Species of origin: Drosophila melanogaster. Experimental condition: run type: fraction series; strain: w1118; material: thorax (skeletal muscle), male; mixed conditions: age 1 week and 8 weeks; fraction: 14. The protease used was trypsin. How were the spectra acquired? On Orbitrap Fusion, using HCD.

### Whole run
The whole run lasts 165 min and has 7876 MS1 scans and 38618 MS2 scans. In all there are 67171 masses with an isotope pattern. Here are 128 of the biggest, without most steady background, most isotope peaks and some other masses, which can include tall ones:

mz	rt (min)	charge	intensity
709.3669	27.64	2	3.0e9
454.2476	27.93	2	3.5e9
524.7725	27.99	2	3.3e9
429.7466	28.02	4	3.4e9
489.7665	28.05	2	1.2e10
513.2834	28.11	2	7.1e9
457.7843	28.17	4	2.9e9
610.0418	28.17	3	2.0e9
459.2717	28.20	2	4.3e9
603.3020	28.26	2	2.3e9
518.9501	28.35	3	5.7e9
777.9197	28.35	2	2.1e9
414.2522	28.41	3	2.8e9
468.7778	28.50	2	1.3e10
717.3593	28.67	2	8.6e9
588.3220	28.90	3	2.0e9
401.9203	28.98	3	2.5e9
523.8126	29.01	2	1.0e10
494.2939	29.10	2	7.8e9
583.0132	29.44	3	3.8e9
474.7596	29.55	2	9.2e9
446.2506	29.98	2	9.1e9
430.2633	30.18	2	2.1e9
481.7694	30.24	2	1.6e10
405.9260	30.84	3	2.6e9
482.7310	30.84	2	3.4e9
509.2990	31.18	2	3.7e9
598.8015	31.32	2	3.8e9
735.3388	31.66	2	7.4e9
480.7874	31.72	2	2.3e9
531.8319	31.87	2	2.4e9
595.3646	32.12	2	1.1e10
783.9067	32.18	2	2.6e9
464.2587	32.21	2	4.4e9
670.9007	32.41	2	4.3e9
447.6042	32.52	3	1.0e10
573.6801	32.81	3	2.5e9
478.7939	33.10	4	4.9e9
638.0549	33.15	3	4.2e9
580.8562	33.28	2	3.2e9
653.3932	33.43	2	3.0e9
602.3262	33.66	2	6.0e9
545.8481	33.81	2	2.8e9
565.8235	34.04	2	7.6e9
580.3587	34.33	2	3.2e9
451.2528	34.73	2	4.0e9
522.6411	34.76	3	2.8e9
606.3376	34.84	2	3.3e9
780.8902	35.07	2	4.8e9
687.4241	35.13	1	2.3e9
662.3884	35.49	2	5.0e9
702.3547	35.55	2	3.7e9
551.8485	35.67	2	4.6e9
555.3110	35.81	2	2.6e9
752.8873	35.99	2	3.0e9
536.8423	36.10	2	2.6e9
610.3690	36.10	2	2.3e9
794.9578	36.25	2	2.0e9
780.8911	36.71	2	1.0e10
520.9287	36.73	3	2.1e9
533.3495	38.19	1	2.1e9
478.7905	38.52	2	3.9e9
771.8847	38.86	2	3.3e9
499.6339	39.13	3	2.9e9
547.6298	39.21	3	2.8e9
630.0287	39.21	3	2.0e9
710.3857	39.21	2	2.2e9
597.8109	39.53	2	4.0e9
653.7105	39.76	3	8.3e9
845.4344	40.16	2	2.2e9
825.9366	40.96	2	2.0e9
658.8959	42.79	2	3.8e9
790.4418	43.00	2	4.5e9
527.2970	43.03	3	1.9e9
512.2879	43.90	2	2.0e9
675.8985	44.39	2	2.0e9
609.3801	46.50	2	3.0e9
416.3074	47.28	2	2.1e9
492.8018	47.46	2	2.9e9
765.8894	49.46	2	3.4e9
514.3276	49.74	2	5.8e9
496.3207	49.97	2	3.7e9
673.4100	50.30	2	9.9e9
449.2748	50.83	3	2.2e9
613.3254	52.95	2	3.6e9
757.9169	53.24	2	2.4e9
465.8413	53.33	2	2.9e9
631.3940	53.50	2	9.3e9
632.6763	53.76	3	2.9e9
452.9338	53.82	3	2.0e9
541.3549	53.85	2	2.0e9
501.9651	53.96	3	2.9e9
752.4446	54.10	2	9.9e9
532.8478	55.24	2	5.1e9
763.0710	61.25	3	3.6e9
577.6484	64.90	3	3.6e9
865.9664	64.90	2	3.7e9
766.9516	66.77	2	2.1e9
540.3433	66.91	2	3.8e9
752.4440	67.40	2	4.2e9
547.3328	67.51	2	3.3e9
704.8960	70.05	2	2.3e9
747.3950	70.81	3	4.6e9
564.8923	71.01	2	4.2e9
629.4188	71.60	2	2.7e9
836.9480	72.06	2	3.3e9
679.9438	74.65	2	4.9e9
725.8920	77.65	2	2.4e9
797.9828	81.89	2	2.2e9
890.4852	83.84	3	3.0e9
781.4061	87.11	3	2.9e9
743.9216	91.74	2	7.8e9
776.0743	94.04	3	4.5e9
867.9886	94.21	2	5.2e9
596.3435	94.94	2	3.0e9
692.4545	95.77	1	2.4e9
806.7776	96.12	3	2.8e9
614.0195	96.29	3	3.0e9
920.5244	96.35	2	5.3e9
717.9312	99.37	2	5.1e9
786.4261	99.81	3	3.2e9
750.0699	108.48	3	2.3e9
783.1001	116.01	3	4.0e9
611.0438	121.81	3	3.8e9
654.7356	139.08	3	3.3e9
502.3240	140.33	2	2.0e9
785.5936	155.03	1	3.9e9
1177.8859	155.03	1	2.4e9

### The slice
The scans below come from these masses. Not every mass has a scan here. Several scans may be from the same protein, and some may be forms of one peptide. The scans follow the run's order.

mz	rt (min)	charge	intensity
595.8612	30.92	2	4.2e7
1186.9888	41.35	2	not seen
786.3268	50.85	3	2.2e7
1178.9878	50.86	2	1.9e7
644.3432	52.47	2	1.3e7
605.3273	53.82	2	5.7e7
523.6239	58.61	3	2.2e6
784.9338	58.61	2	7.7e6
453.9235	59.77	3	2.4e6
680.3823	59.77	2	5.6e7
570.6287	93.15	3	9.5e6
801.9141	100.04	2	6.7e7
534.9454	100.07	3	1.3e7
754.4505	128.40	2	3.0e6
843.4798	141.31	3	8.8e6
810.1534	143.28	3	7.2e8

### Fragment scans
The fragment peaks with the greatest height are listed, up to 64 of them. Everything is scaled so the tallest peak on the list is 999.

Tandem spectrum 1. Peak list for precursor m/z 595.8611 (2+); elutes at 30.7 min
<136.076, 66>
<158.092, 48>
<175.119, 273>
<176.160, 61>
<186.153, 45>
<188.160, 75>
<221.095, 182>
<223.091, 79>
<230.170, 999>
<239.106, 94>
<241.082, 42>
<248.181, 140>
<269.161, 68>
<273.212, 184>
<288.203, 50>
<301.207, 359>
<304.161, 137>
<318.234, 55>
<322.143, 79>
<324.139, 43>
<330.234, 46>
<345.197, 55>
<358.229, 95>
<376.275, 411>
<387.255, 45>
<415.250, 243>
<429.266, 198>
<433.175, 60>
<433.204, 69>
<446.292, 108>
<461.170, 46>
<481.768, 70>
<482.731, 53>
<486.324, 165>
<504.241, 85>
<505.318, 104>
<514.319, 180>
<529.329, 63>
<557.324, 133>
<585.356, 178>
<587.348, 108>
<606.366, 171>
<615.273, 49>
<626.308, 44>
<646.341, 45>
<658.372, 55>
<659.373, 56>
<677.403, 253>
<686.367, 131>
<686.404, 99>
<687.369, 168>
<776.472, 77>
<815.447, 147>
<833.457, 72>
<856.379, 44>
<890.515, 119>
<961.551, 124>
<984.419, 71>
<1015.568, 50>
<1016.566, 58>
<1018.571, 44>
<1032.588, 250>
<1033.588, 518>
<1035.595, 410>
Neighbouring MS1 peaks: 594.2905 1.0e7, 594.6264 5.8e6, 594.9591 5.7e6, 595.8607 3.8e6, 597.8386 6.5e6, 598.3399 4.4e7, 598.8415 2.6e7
Putative IDs:
#1 (tmt)-ANVATEK(tmt) 99%
Peak annotations: 376.275 (y1), 505.318 (y2), 606.366 (y3), 677.403 (y4), 776.472 (y5), 890.515 (y6), 301.207 (b1), 415.250 (b2), 514.319 (b3), 585.356 (b4), 686.404 (b5), 815.447 (b6), 273.212 (a1), 387.255 (a2), 486.324 (a3), 587.348 (p-NH3^2), 230.170 (intact tag)

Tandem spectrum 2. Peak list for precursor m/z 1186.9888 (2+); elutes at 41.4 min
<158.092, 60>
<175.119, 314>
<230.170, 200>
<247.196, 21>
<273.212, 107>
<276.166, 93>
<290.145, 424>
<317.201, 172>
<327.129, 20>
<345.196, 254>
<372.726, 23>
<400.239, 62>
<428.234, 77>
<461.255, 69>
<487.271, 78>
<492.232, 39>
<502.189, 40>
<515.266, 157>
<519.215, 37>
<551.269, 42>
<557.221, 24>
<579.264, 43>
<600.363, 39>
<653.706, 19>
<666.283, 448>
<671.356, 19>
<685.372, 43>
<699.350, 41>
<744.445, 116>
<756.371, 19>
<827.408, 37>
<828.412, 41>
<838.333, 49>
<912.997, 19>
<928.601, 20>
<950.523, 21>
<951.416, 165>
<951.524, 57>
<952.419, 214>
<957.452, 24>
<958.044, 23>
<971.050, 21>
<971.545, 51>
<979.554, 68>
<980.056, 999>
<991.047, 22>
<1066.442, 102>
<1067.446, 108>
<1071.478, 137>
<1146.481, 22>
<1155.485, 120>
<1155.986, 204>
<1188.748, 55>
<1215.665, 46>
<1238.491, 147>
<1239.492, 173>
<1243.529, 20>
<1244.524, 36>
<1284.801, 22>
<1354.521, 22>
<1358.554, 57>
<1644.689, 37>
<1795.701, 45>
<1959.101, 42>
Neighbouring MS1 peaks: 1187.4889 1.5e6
Putative IDs:
#1 (tmt)-DM(ox)SPSGAEDGDDLGDFGGDDR 99%
Peak annotations: 175.119 (y1), 290.145 (y2), 519.215 (y5), 666.283 (y6), 838.333 (y8), 951.416 (y9), 1066.442 (y10), 1238.491 (y12), 345.196 (b1), 492.232 (b2), 579.264 (b3), 158.092 (y1-NH3), 502.189 (y5-NH3), 428.234 (b2-CH4SO), 515.266 (b3-CH4SO), 699.350 (b5-CH4SO), 756.371 (b6-CH4SO), 827.408 (b7-CH4SO), 1071.478 (b9-CH4SO), 1243.529 (b11-CH4SO), 1358.554 (b12-CH4SO), 317.201 (a1), 551.269 (a3), 557.221 (int PSGAED), 230.170 (intact tag), 1067.446 (y10 M+1), 1239.492 (y12 M+1)

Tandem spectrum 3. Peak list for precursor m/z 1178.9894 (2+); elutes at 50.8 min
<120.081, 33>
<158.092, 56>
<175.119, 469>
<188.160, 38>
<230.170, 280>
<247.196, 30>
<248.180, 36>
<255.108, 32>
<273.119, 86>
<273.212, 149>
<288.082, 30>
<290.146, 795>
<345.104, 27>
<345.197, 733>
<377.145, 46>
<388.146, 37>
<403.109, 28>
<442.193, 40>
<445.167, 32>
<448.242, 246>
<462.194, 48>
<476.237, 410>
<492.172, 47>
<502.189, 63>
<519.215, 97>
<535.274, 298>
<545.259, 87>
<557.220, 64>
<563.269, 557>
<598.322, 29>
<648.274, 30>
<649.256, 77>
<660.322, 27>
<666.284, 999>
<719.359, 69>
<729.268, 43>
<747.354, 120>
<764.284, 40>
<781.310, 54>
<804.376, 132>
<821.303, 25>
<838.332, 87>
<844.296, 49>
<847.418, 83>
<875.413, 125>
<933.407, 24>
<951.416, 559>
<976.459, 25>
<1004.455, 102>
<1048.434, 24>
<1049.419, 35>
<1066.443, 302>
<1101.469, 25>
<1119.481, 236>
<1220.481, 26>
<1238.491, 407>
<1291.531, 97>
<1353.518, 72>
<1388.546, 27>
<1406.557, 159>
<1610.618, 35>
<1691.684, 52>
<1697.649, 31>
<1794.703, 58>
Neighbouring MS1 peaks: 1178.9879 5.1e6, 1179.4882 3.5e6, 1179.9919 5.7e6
Compared with scan 2, this peptide measures about 16.00 Da lighter. Recurring here: scan 2's y1, y2, y5, y6, y8, y9, y10 and y12. Moved by the same mass: that scan's b2 to 476.237, b3 to 563.269.
Putative IDs:
#1 (tmt)-DMSPSGAEDGDDLGDFGGDDR 99%
Peak annotations: 175.119 (y1), 290.146 (y2), 462.194 (y4), 519.215 (y5), 666.284 (y6), 781.310 (y7), 838.332 (y8), 951.416 (y9), 1066.443 (y10), 1238.491 (y12), 1353.518 (y13), 1610.618 (y16), 1697.649 (y17), 1794.703 (y18), 345.197 (b1), 476.237 (b2), 563.269 (b3), 660.322 (b4), 747.354 (b5), 804.376 (b6), 875.413 (b7), 1004.455 (b8), 1119.481 (b9), 1291.531 (b11), 1406.557 (b12), 1691.684 (b15), 158.092 (y1-NH3), 273.119 (y2-NH3), 388.146 (y3-NH3), 445.167 (y4-NH3), 502.189 (y5-NH3), 648.274 (y6-H2O), 649.256 (y6-NH3), 764.284 (y7-NH3), 821.303 (y8-NH3), 933.407 (y9-H2O), 1048.434 (y10-H2O), 1049.419 (y10-NH3), 1220.481 (y12-H2O), 545.259 (b3-H2O), 1101.469 (b9-H2O), 1388.546 (b12-H2O), 448.242 (a2), 535.274 (a3), 719.359 (a5), 847.418 (a7), 976.459 (a8), 288.082 (int DGD), 345.104 (int GGDD), 377.145 (int GDFG), 403.109 (int DGDD), 442.193 (int PSGAE), 557.220 (int PSGAED), 120.081 (imm F), 230.170 (intact tag)

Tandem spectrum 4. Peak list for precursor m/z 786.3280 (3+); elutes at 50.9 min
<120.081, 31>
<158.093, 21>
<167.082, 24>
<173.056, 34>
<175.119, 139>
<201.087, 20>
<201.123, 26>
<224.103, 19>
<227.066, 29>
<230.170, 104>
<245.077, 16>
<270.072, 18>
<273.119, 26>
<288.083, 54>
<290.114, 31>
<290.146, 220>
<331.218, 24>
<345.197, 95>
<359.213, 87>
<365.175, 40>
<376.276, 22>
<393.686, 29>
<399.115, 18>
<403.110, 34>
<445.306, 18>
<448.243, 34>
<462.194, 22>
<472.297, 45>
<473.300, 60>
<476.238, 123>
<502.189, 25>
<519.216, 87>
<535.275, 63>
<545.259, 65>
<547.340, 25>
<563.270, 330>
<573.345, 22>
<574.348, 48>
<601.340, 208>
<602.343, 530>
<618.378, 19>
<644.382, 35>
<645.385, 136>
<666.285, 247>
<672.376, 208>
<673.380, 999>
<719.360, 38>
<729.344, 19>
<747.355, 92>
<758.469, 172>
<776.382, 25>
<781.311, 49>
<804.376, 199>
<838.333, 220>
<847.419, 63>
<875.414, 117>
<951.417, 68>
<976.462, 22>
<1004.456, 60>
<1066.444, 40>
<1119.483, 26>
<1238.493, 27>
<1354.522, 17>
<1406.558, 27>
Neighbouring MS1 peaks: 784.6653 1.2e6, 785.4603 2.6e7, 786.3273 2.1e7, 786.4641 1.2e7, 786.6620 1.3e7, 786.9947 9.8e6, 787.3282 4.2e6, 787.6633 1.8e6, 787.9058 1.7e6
Same neutral mass as scan 3, in a different charge state and at about the same time. The peaks in common include scan 3's y4, y5, y6, y7, y8, y9, y10 and y12.
Putative IDs:
#1 (tmt)-DMSPSGAEDGDDLGDFGGDDR 99%
Peak annotations: 175.119 (y1), 290.146 (y2), 462.194 (y4), 519.216 (y5), 666.285 (y6), 781.311 (y7), 838.333 (y8), 951.417 (y9), 1066.444 (y10), 1238.493 (y12), 345.197 (b1), 476.238 (b2), 563.270 (b3), 747.355 (b5), 804.376 (b6), 875.414 (b7), 1004.456 (b8), 1119.483 (b9), 1406.558 (b12), 158.093 (y1-NH3), 273.119 (y2-NH3), 502.189 (y5-NH3), 545.259 (b3-H2O), 729.344 (b5-H2O), 448.243 (a2), 535.275 (a3), 719.360 (a5), 776.382 (a6), 847.419 (a7), 976.462 (a8), 173.056 (int DG), 201.087 (int AE), 227.066 (int ED-H2O), 245.077 (int ED), 288.083 (int DGD), 403.110 (int DGDD), 120.081 (imm F), 230.170 (intact tag)

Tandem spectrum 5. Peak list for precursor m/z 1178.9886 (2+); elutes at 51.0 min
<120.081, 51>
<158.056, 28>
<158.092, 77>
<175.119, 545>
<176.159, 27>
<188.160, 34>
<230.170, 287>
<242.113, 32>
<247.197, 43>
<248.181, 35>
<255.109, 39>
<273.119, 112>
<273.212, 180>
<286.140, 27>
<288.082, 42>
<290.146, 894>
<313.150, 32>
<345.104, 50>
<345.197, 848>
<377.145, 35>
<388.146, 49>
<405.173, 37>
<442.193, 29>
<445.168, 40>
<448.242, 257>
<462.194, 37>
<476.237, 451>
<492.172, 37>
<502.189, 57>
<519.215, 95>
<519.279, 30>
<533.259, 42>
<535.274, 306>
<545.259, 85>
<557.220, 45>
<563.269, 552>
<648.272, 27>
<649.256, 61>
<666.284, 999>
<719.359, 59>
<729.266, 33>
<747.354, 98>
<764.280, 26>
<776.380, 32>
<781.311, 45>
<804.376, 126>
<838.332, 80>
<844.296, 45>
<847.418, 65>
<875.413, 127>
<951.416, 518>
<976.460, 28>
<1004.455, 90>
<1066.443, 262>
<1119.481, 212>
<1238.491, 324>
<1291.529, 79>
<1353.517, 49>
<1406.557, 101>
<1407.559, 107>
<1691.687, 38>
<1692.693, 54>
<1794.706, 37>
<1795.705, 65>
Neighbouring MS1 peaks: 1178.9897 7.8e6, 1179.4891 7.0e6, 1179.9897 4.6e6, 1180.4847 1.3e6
The same neutral mass as scan 4, in a different charge state and at about the same time. Recurring here: scan 4's y4, y5, y6, y7, y8, y9, y10 and y12.
Putative IDs:
#1 (tmt)-DMSPSGAEDGDDLGDFGGDDR 99%
Peak annotations: 175.119 (y1), 290.146 (y2), 405.173 (y3), 462.194 (y4), 519.215 (y5), 666.284 (y6), 781.311 (y7), 838.332 (y8), 951.416 (y9), 1066.443 (y10), 1238.491 (y12), 1353.517 (y13), 1794.706 (y18), 345.197 (b1), 476.237 (b2), 563.269 (b3), 747.354 (b5), 804.376 (b6), 875.413 (b7), 1004.455 (b8), 1119.481 (b9), 1291.529 (b11), 1406.557 (b12), 1691.687 (b15), 158.092 (y1-NH3), 273.119 (y2-NH3), 388.146 (y3-NH3), 445.168 (y4-NH3), 502.189 (y5-NH3), 648.272 (y6-H2O), 649.256 (y6-NH3), 764.280 (y7-NH3), 545.259 (b3-H2O), 448.242 (a2), 535.274 (a3), 719.359 (a5), 776.380 (a6), 847.418 (a7), 976.460 (a8), 242.113 (int PSG), 286.140 (int DLG), 288.082 (int DGD), 313.150 (int PSGA), 345.104 (int GGDD), 377.145 (int GDFG), 442.193 (int PSGAE), 557.220 (int PSGAED), 120.081 (imm F), 230.170 (intact tag), 1407.559 (b12 M+1), 1692.693 (b15 M+1), 1795.705 (y18 M+1)

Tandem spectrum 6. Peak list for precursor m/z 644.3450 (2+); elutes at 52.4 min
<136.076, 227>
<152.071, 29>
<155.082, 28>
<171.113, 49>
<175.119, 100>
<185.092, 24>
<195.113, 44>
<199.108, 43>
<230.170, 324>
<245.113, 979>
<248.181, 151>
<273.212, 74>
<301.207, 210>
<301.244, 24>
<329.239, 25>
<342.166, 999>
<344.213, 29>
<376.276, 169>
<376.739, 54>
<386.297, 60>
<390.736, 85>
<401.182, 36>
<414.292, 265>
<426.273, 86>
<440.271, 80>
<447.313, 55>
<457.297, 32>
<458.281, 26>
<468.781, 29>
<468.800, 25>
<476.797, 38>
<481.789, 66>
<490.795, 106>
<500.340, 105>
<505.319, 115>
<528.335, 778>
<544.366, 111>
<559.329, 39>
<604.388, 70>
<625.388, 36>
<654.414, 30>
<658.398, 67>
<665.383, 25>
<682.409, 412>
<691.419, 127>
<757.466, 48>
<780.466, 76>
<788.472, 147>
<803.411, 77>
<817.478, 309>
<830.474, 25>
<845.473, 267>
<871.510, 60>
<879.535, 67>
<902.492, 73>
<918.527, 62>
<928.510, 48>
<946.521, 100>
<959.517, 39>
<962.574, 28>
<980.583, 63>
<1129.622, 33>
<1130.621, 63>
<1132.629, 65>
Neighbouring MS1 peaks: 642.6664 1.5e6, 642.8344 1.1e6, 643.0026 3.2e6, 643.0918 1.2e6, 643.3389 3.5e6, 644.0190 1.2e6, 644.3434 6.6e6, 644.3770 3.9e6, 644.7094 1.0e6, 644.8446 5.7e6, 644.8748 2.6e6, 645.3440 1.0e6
Putative IDs:
#1 (tmt)-ALNPGYTPPE 99%
Peak annotations: 245.113 (y2), 342.166 (y3), 301.207 (b1), 414.292 (b2), 528.335 (b3), 625.388 (b4), 682.409 (b5), 845.473 (b6), 946.521 (b7), 665.383 (b5-NH3), 928.510 (b7-H2O), 273.212 (a1), 386.297 (a2), 500.340 (a3), 654.414 (a5), 817.478 (a6), 918.527 (a7), 155.082 (int PG), 171.113 (int TP-CO), 195.113 (int PP), 199.108 (int TP), 136.076 (imm Y), 230.170 (intact tag)
Probably mixed in: (tmt)-VETVVNIER, 2+, precursor 644.38. Ions: 175.119 (y1), 458.281 (b2), 559.329 (b3), 658.398 (b4), 757.466 (b5), 830.474 (y7), 871.510 (b6), 959.517 (y8)

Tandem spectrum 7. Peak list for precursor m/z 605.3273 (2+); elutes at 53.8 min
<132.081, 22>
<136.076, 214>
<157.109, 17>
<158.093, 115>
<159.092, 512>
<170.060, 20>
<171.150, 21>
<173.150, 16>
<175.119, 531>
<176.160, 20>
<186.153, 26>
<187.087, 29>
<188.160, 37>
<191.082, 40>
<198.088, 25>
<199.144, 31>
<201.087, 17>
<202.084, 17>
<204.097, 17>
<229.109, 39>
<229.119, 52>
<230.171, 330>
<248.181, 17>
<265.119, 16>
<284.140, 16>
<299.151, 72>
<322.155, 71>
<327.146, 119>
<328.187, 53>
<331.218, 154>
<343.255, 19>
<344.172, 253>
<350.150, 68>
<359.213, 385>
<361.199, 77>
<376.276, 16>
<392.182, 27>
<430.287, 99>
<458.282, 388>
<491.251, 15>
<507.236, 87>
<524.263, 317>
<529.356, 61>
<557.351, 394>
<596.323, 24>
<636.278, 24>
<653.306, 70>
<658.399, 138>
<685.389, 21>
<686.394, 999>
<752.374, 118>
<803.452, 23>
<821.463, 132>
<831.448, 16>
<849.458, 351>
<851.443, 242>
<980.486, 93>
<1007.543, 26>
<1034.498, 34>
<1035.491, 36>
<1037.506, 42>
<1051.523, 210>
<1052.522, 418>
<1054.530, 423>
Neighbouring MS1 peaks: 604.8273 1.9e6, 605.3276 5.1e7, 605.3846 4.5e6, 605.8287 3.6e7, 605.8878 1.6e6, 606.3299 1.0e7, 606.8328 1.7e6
Putative IDs:
#1 (tmt)-EVVEYWR 99%
Peak annotations: 175.119 (y1), 361.199 (y2), 524.263 (y3), 653.306 (y4), 752.374 (y5), 851.443 (y6), 359.213 (b1), 458.282 (b2), 557.351 (b3), 686.394 (b4), 849.458 (b5), 157.109 (y1-H2O), 158.093 (y1-NH3), 344.172 (y2-NH3), 507.236 (y3-NH3), 636.278 (y4-NH3), 831.448 (b5-H2O), 331.218 (a1), 430.287 (a2), 529.356 (a3), 658.399 (a4), 821.463 (a5), 596.323 (p-H2O^2), 171.150 (int VV-CO), 199.144 (int VV), 229.119 (int VE), 322.155 (int YW-CO), 328.187 (int VVE), 350.150 (int YW), 392.182 (int VEY), 491.251 (int VVEY), 136.076 (imm Y), 159.092 (imm W), 230.171 (intact tag)

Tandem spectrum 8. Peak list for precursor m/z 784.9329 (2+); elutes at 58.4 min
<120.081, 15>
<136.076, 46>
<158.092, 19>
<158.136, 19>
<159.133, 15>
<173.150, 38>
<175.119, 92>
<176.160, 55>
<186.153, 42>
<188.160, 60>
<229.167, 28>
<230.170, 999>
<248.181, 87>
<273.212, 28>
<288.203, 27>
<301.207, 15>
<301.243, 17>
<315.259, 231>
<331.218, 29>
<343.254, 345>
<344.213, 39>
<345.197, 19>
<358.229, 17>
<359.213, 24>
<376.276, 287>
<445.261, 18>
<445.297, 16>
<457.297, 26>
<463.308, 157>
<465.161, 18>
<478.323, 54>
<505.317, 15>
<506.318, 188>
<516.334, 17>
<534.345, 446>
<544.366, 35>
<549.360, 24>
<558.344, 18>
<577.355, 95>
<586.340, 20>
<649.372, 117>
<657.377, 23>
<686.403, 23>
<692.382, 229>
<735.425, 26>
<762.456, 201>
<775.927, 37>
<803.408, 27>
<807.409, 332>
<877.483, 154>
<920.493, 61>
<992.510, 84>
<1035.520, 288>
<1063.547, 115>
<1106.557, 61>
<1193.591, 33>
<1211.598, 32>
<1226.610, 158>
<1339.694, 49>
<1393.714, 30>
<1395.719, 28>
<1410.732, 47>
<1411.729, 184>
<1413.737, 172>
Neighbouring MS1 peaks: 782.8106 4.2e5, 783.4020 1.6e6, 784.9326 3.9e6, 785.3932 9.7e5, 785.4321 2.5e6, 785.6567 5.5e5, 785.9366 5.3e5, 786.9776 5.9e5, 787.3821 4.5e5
Putative IDs:
#1 (tmt)-LYADDLDASK(tmt) 99%
Peak annotations: 376.276 (y1), 463.308 (y2), 534.345 (y3), 649.372 (y4), 762.456 (y5), 877.483 (y6), 992.510 (y7), 1063.547 (y8), 1226.610 (y9), 343.254 (b1), 506.318 (b2), 577.355 (b3), 692.382 (b4), 807.409 (b5), 920.493 (b6), 1035.520 (b7), 1106.557 (b8), 1193.591 (b9), 445.297 (y2-H2O), 516.334 (y3-H2O), 315.259 (a1), 478.323 (a2), 549.360 (a3), 775.927 (p-H2O^2), 465.161 (int YADD), 136.076 (imm Y), 230.170 (intact tag)

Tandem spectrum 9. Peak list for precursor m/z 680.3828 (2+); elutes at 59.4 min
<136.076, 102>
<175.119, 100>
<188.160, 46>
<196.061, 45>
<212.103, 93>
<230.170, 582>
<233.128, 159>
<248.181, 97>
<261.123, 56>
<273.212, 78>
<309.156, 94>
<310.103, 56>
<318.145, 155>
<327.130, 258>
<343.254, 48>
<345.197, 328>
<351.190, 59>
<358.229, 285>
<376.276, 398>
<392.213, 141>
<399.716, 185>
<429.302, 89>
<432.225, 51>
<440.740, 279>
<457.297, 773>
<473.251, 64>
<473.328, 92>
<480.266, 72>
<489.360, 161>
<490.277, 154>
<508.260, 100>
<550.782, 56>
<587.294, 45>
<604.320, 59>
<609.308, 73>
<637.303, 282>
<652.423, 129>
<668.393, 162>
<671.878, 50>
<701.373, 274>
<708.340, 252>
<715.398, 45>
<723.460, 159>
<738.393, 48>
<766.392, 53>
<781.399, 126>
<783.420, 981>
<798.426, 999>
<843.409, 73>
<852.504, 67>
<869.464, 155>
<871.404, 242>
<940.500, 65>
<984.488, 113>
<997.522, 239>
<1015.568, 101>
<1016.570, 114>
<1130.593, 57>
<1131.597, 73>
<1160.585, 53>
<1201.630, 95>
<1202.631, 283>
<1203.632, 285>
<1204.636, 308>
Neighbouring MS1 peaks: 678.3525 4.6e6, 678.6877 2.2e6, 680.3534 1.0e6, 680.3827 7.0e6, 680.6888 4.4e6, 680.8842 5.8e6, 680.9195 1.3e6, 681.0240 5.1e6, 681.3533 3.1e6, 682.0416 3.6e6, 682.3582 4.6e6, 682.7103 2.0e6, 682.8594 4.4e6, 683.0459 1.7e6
Putative IDs:
#1 (tmt)-DYEAYLK(tmt) 99%
Peak annotations: 376.276 (y1), 489.360 (y2), 652.423 (y3), 723.460 (y4), 852.504 (y5), 1015.568 (y6), 345.197 (b1), 508.260 (b2), 637.303 (b3), 708.340 (b4), 871.404 (b5), 984.488 (b6), 480.266 (a2), 609.308 (a3), 843.409 (a5), 136.076 (imm Y), 230.170 (intact tag), 1016.570 (y6 M+1)
Probably mixed in: (tmt)-QVPNDPYGAAPPNPAFR, 3+, precursor 680.69. Ions: 175.119 (y1), 457.297 (b2), 490.277 (y4), 604.320 (y5), 668.393 (b4), 701.373 (y6), 783.420 (b5), 798.426 (y7), 869.464 (y8), 940.500 (y9), 997.522 (y10), 1160.585 (y11)

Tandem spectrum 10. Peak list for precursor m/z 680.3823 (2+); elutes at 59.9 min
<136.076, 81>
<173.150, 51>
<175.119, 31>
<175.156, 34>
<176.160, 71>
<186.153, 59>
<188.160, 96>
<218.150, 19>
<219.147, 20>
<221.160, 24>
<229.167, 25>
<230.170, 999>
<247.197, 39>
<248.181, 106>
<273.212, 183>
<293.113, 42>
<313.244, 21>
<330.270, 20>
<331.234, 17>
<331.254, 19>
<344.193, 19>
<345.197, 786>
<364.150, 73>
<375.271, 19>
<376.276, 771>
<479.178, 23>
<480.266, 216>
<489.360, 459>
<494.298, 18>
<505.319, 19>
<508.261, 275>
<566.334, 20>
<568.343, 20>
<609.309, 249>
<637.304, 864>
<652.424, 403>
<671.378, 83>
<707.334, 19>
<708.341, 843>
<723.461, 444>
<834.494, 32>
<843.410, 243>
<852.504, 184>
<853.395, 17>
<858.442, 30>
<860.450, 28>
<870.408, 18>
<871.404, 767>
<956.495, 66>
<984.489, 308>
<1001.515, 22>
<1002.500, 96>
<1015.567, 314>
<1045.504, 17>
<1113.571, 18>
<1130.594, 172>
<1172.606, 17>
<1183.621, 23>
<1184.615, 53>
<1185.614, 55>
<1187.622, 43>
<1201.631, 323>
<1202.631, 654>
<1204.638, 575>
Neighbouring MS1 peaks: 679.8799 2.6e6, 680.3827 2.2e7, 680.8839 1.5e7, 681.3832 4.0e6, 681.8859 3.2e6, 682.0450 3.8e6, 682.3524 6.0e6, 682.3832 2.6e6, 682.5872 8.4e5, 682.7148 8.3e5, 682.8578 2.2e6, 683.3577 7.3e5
Same precursor as scan 9. The peaks in common include that scan's b5, b6, y1, y2, y3, y4, y5 and y6.
Putative IDs:
#1 (tmt)-DYEAYLK(tmt) 99%
Peak annotations: 376.276 (y1), 489.360 (y2), 652.424 (y3), 723.461 (y4), 852.504 (y5), 1015.567 (y6), 345.197 (b1), 508.261 (b2), 637.304 (b3), 708.341 (b4), 871.404 (b5), 984.489 (b6), 834.494 (y5-H2O), 853.395 (b5-H2O), 480.266 (a2), 609.309 (a3), 843.410 (a5), 956.495 (a6), 671.378 (p-H2O^2), 293.113 (int YE), 364.150 (int YEA), 136.076 (imm Y), 230.170 (intact tag)

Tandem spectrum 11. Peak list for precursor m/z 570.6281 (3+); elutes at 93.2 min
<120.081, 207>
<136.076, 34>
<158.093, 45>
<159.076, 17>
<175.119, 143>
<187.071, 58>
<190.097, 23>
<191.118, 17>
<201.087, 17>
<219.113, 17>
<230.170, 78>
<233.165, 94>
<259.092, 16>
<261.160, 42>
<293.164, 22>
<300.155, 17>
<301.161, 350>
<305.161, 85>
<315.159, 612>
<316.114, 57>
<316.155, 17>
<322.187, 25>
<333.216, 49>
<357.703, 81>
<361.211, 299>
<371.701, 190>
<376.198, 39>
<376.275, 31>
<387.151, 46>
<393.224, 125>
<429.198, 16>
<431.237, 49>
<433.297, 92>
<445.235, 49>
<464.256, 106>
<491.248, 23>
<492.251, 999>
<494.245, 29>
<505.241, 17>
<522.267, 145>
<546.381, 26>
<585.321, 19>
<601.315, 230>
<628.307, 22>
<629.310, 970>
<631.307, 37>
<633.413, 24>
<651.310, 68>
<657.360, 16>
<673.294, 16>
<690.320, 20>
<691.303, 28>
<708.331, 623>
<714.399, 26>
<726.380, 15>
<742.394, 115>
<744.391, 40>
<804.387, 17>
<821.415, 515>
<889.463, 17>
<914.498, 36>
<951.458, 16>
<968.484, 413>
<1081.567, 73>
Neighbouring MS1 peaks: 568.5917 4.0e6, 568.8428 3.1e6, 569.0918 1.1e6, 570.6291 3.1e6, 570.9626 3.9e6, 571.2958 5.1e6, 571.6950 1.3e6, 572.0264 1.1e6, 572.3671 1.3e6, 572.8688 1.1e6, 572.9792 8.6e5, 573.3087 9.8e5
Putative IDs:
#1 (tmt)-MMHLFLGEEAFR 99%
Peak annotations: 175.119 (y1), 322.187 (y2), 393.224 (y3), 522.267 (y4), 651.310 (y5), 708.331 (y6), 821.415 (y7), 968.484 (y8), 1081.567 (y9), 361.211 (b1), 492.251 (b2), 629.310 (b3), 315.159 (b3^2), 742.394 (b4), 371.701 (b4^2), 889.463 (b5), 445.235 (b5^2), 158.093 (y1-NH3), 305.161 (y2-NH3), 376.198 (y3-NH3), 505.241 (y4-NH3), 690.320 (y6-H2O), 691.303 (y6-NH3), 804.387 (y7-NH3), 951.458 (y8-NH3), 333.216 (a1), 464.256 (a2), 601.315 (a3), 714.399 (a4), 159.076 (int GE-CO), 187.071 (int GE), 191.118 (int AF-CO), 201.087 (int EA), 219.113 (int AF), 233.165 (int LF-CO), 259.092 (int EE), 261.160 (int LF), 300.155 (int LGE), 316.114 (int GEE), 387.151 (int GEEA), 429.198 (int LGEE), 120.081 (imm F), 230.170 (intact tag)

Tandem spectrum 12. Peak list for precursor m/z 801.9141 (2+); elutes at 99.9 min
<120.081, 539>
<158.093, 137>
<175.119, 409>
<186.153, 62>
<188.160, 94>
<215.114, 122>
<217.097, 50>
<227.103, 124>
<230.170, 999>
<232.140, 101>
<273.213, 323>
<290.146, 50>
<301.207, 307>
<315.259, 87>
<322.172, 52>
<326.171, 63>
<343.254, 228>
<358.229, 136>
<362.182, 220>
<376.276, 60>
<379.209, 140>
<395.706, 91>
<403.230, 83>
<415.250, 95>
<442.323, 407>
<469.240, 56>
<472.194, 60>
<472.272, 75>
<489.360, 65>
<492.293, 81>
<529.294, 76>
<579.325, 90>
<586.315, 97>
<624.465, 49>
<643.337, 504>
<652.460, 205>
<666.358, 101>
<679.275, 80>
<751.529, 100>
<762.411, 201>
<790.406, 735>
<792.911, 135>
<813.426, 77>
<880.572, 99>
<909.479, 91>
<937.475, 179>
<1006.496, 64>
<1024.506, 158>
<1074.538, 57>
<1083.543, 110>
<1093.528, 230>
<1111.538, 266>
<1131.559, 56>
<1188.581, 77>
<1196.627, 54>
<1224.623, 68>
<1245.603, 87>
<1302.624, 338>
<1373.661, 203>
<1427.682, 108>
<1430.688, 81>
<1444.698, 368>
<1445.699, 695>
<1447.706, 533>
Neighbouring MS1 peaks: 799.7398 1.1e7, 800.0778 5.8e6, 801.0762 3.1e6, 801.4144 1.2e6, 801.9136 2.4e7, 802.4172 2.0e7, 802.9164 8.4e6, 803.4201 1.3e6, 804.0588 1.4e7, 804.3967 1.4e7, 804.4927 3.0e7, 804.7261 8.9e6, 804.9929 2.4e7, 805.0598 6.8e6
Putative IDs:
#1 (tmt)-AGGGGGGFFSSIFGR 99%
Peak annotations: 175.119 (y1), 232.140 (y2), 379.209 (y3), 492.293 (y4), 579.325 (y5), 666.358 (y6), 813.426 (y7), 1074.538 (y10), 1131.559 (y11), 1188.581 (y12), 1245.603 (y13), 1302.624 (y14), 301.207 (b1), 358.229 (b2), 415.250 (b3), 472.272 (b4), 529.294 (b5), 586.315 (b6), 643.337 (b7), 790.406 (b8), 937.475 (b9), 1024.506 (b10), 1111.538 (b11), 1224.623 (b12), 158.093 (y1-NH3), 215.114 (y2-NH3), 362.182 (y3-NH3), 1006.496 (b10-H2O), 1093.528 (b11-H2O), 273.213 (a1), 762.411 (a8), 909.479 (a9), 1083.543 (a11), 1196.627 (a12), 792.911 (p-H2O^2), 120.081 (imm F), 230.170 (intact tag)

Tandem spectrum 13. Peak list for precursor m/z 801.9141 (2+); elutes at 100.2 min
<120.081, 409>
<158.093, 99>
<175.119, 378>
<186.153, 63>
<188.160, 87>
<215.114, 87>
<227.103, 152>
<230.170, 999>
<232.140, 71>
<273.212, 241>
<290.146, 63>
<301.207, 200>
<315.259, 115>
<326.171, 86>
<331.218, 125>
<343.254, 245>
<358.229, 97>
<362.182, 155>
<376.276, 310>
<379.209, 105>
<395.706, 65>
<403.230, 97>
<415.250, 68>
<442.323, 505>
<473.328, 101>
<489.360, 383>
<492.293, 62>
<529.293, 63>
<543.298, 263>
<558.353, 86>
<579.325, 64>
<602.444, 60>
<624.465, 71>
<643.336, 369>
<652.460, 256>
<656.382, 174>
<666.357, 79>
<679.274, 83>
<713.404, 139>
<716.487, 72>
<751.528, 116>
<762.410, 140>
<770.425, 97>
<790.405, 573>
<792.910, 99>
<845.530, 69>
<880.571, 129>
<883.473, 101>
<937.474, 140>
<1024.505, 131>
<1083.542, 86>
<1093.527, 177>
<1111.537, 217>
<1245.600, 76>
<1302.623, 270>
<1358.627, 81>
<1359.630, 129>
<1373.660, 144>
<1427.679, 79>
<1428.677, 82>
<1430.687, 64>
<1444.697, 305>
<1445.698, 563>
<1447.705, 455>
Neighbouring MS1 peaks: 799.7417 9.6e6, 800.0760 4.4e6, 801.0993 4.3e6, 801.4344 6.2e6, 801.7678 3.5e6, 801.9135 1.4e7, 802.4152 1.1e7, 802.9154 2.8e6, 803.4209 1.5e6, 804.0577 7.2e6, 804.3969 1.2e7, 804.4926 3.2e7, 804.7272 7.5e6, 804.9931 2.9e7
The same precursor as scan 12 and at about the same time. Shared peaks include that scan's y1, y2, y3, y4, y5, y6, y13 and y14.
Putative IDs:
#1 (tmt)-AGGGGGGFFSSIFGR 99%
Peak annotations: 175.119 (y1), 232.140 (y2), 379.209 (y3), 492.293 (y4), 579.325 (y5), 666.357 (y6), 1245.600 (y13), 1302.623 (y14), 301.207 (b1), 358.229 (b2), 415.250 (b3), 529.293 (b5), 643.336 (b7), 790.405 (b8), 937.474 (b9), 1024.505 (b10), 1111.537 (b11), 158.093 (y1-NH3), 215.114 (y2-NH3), 362.182 (y3-NH3), 1093.527 (b11-H2O), 273.212 (a1), 762.410 (a8), 1083.542 (a11), 792.910 (p-H2O^2), 120.081 (imm F), 230.170 (intact tag)

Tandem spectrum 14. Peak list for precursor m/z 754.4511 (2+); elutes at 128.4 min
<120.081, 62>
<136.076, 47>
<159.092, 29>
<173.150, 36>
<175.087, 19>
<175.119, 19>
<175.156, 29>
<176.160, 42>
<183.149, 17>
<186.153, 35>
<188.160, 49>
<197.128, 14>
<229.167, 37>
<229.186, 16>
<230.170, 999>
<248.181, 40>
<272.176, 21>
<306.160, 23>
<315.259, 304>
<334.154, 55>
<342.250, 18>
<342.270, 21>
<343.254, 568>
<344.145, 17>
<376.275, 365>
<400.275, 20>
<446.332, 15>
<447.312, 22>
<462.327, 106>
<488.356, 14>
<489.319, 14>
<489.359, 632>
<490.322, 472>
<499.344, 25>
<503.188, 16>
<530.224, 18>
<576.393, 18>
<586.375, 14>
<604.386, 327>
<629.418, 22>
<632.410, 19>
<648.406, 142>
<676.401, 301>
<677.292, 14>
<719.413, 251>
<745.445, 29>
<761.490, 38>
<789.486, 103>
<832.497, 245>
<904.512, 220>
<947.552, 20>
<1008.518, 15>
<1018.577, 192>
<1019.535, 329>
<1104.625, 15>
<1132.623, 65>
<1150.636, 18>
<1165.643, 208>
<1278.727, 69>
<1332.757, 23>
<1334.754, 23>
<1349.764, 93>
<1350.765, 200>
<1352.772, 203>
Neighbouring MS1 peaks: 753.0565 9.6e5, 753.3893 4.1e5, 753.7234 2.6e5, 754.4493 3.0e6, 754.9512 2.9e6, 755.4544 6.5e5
Putative IDs:
#1 (tmt)-LFWIDDLK(tmt) 99%
Peak annotations: 376.275 (y1), 489.359 (y2), 604.386 (y3), 719.413 (y4), 832.497 (y5), 1018.577 (y6), 1165.643 (y7), 343.254 (b1), 490.322 (b2), 676.401 (b3), 789.486 (b4), 904.512 (b5), 1019.535 (b6), 1132.623 (b7), 586.375 (y3-H2O), 315.259 (a1), 462.327 (a2), 648.406 (a3), 761.490 (a4), 1104.625 (a7), 745.445 (p-H2O^2), 306.160 (int FW-CO), 334.154 (int FW), 344.145 (int IDD), 530.224 (int WIDD), 120.081 (imm F), 159.092 (imm W), 230.170 (intact tag)

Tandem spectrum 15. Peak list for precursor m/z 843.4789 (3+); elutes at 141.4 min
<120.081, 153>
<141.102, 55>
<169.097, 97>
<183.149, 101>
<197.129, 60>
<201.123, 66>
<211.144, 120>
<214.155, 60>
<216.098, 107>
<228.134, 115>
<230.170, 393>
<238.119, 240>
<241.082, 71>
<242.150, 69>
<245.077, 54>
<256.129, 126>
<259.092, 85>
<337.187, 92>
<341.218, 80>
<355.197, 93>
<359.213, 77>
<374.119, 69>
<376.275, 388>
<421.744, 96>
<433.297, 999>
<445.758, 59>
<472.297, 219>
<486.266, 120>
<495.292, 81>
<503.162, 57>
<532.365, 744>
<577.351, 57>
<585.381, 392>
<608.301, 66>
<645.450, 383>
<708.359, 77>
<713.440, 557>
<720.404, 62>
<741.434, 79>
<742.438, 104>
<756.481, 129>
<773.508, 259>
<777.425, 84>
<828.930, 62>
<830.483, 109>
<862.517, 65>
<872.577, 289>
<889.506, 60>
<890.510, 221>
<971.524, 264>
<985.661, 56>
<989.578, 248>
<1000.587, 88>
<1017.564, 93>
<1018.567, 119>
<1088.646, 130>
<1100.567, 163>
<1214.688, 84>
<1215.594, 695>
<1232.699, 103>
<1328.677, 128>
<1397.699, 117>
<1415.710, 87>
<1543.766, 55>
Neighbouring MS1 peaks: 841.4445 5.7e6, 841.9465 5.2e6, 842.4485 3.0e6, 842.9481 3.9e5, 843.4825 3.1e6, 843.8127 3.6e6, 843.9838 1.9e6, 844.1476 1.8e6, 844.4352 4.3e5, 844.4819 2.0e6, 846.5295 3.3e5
Putative IDs:
#1 (tmt)-VVISSDVALENLFSFTGGSK(tmt) 65%
#2 (tmt)-AMELIPTDEEK(tmt)IQQRIR 10%
#3 another sequence or form 25%
Peak annotations (first sequence): 376.275 (y1), 577.351 (y4), 830.483 (b6), 1000.587 (b8), 120.081 (imm F), 230.170 (intact tag)

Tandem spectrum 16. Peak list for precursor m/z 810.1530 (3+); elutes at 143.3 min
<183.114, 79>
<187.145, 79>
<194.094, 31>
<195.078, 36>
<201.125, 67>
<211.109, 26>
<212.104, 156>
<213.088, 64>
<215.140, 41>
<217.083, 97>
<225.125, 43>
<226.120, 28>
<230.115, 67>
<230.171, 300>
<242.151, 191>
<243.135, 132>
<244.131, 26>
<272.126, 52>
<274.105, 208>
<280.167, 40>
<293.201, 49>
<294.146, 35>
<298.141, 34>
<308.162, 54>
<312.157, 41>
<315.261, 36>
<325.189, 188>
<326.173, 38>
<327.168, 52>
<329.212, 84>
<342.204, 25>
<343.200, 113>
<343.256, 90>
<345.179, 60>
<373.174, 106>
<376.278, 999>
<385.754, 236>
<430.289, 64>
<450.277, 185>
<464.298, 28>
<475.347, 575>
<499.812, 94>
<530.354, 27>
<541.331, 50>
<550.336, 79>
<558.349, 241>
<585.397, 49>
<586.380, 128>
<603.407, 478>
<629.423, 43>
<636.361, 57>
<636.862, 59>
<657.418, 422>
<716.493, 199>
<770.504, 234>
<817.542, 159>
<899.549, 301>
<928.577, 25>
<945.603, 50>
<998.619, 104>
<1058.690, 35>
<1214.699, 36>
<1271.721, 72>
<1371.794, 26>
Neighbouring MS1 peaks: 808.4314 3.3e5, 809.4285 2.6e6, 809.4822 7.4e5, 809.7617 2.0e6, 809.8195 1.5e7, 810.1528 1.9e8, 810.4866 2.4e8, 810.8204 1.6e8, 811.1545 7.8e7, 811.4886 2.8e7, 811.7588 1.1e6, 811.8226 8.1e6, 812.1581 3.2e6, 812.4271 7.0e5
Putative IDs:
#1 (tmt)-LSQVLEVTDGVLQTIQVK(tmt) 99%
Peak annotations: 376.278 (y1), 475.347 (y2), 603.407 (y3), 716.493 (y4), 817.542 (y5), 945.603 (y6), 1058.690 (y7), 343.256 (b1), 430.289 (b2), 558.349 (b3), 657.418 (b4), 770.504 (b5), 899.549 (b6), 998.619 (b7), 1214.699 (b9), 1271.721 (b10), 585.397 (y3-H2O), 586.380 (y3-NH3), 928.577 (y6-NH3), 464.298 (y6-H2O^2), 315.261 (a1), 530.354 (a3), 629.423 (a4), 183.114 (int VT-H2O), 187.145 (int TI-CO), 201.125 (int VT), 212.104 (int QT-H2O), 215.140 (int TI), 217.083 (int TD), 225.125 (int LE-H2O), 230.115 (int QT), 242.151 (int LQ), 243.135 (int LE), 272.126 (int DGV), 274.105 (int TDG), 325.189 (int LQT-H2O), 342.204 (int VLE), 343.200 (int LQT), 373.174 (int VTDG), 230.171 (intact tag)

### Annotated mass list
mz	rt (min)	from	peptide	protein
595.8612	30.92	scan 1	(tmt)-ANVATEK(tmt)	Aminopeptidase (Q9VAM2)
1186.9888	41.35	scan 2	(tmt)-DM(ox)SPSGAEDGDDLGDFGGDDR	Strn-Mlck
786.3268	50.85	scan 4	(tmt)-DMSPSGAEDGDDLGDFGGDDR	Strn-Mlck
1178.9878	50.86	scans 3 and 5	(tmt)-DMSPSGAEDGDDLGDFGGDDR	Strn-Mlck
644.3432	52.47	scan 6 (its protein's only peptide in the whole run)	(tmt)-ALNPGYTPPE	EMC5 (rests on one peptide)
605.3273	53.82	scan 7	(tmt)-EVVEYWR	Jheh1
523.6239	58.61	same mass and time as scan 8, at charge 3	(tmt)-LYADDLDASK(tmt)	Argl
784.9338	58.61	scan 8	(tmt)-LYADDLDASK(tmt)	Argl
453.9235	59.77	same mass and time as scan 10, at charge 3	(tmt)-DYEAYLK(tmt)	Jheh1
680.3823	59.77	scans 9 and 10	(tmt)-DYEAYLK(tmt)	Jheh1
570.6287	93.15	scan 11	(tmt)-MMHLFLGEEAFR	Aminopeptidase (Q9VAM2)
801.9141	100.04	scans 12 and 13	(tmt)-AGGGGGGFFSSIFGR	LD23856p (Q7K4T8)
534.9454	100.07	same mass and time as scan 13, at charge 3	(tmt)-AGGGGGGFFSSIFGR	LD23856p (Q7K4T8)
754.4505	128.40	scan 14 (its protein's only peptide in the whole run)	(tmt)-LFWIDDLK(tmt)	cue (rests on one peptide)
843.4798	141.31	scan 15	(tmt)-VVISSDVALENLFSFTGGSK(tmt) (uncertain)	LD23856p (Q7K4T8), if the peptide is right
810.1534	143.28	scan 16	(tmt)-LSQVLEVTDGVLQTIQVK(tmt)	Argl

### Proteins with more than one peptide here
- Scans 1 and 11: 2 peptides of Aminopeptidase (Dmel\CG11951, Q9VAM2). These scans cover residues 430-441 and 777-783 of its 924 residues.
- Scans 7, 9 and 10: 2 peptides of Epoxide hydrolase (Jheh1, C8AXY5). These scans cover residues 49-55 and 105-111 of its 474 residues.
- Scans 8 and 16: 2 peptides of SD07650p (Argl, Q960C6). These scans cover residues 71-80 and 376-393 of its 503 residues.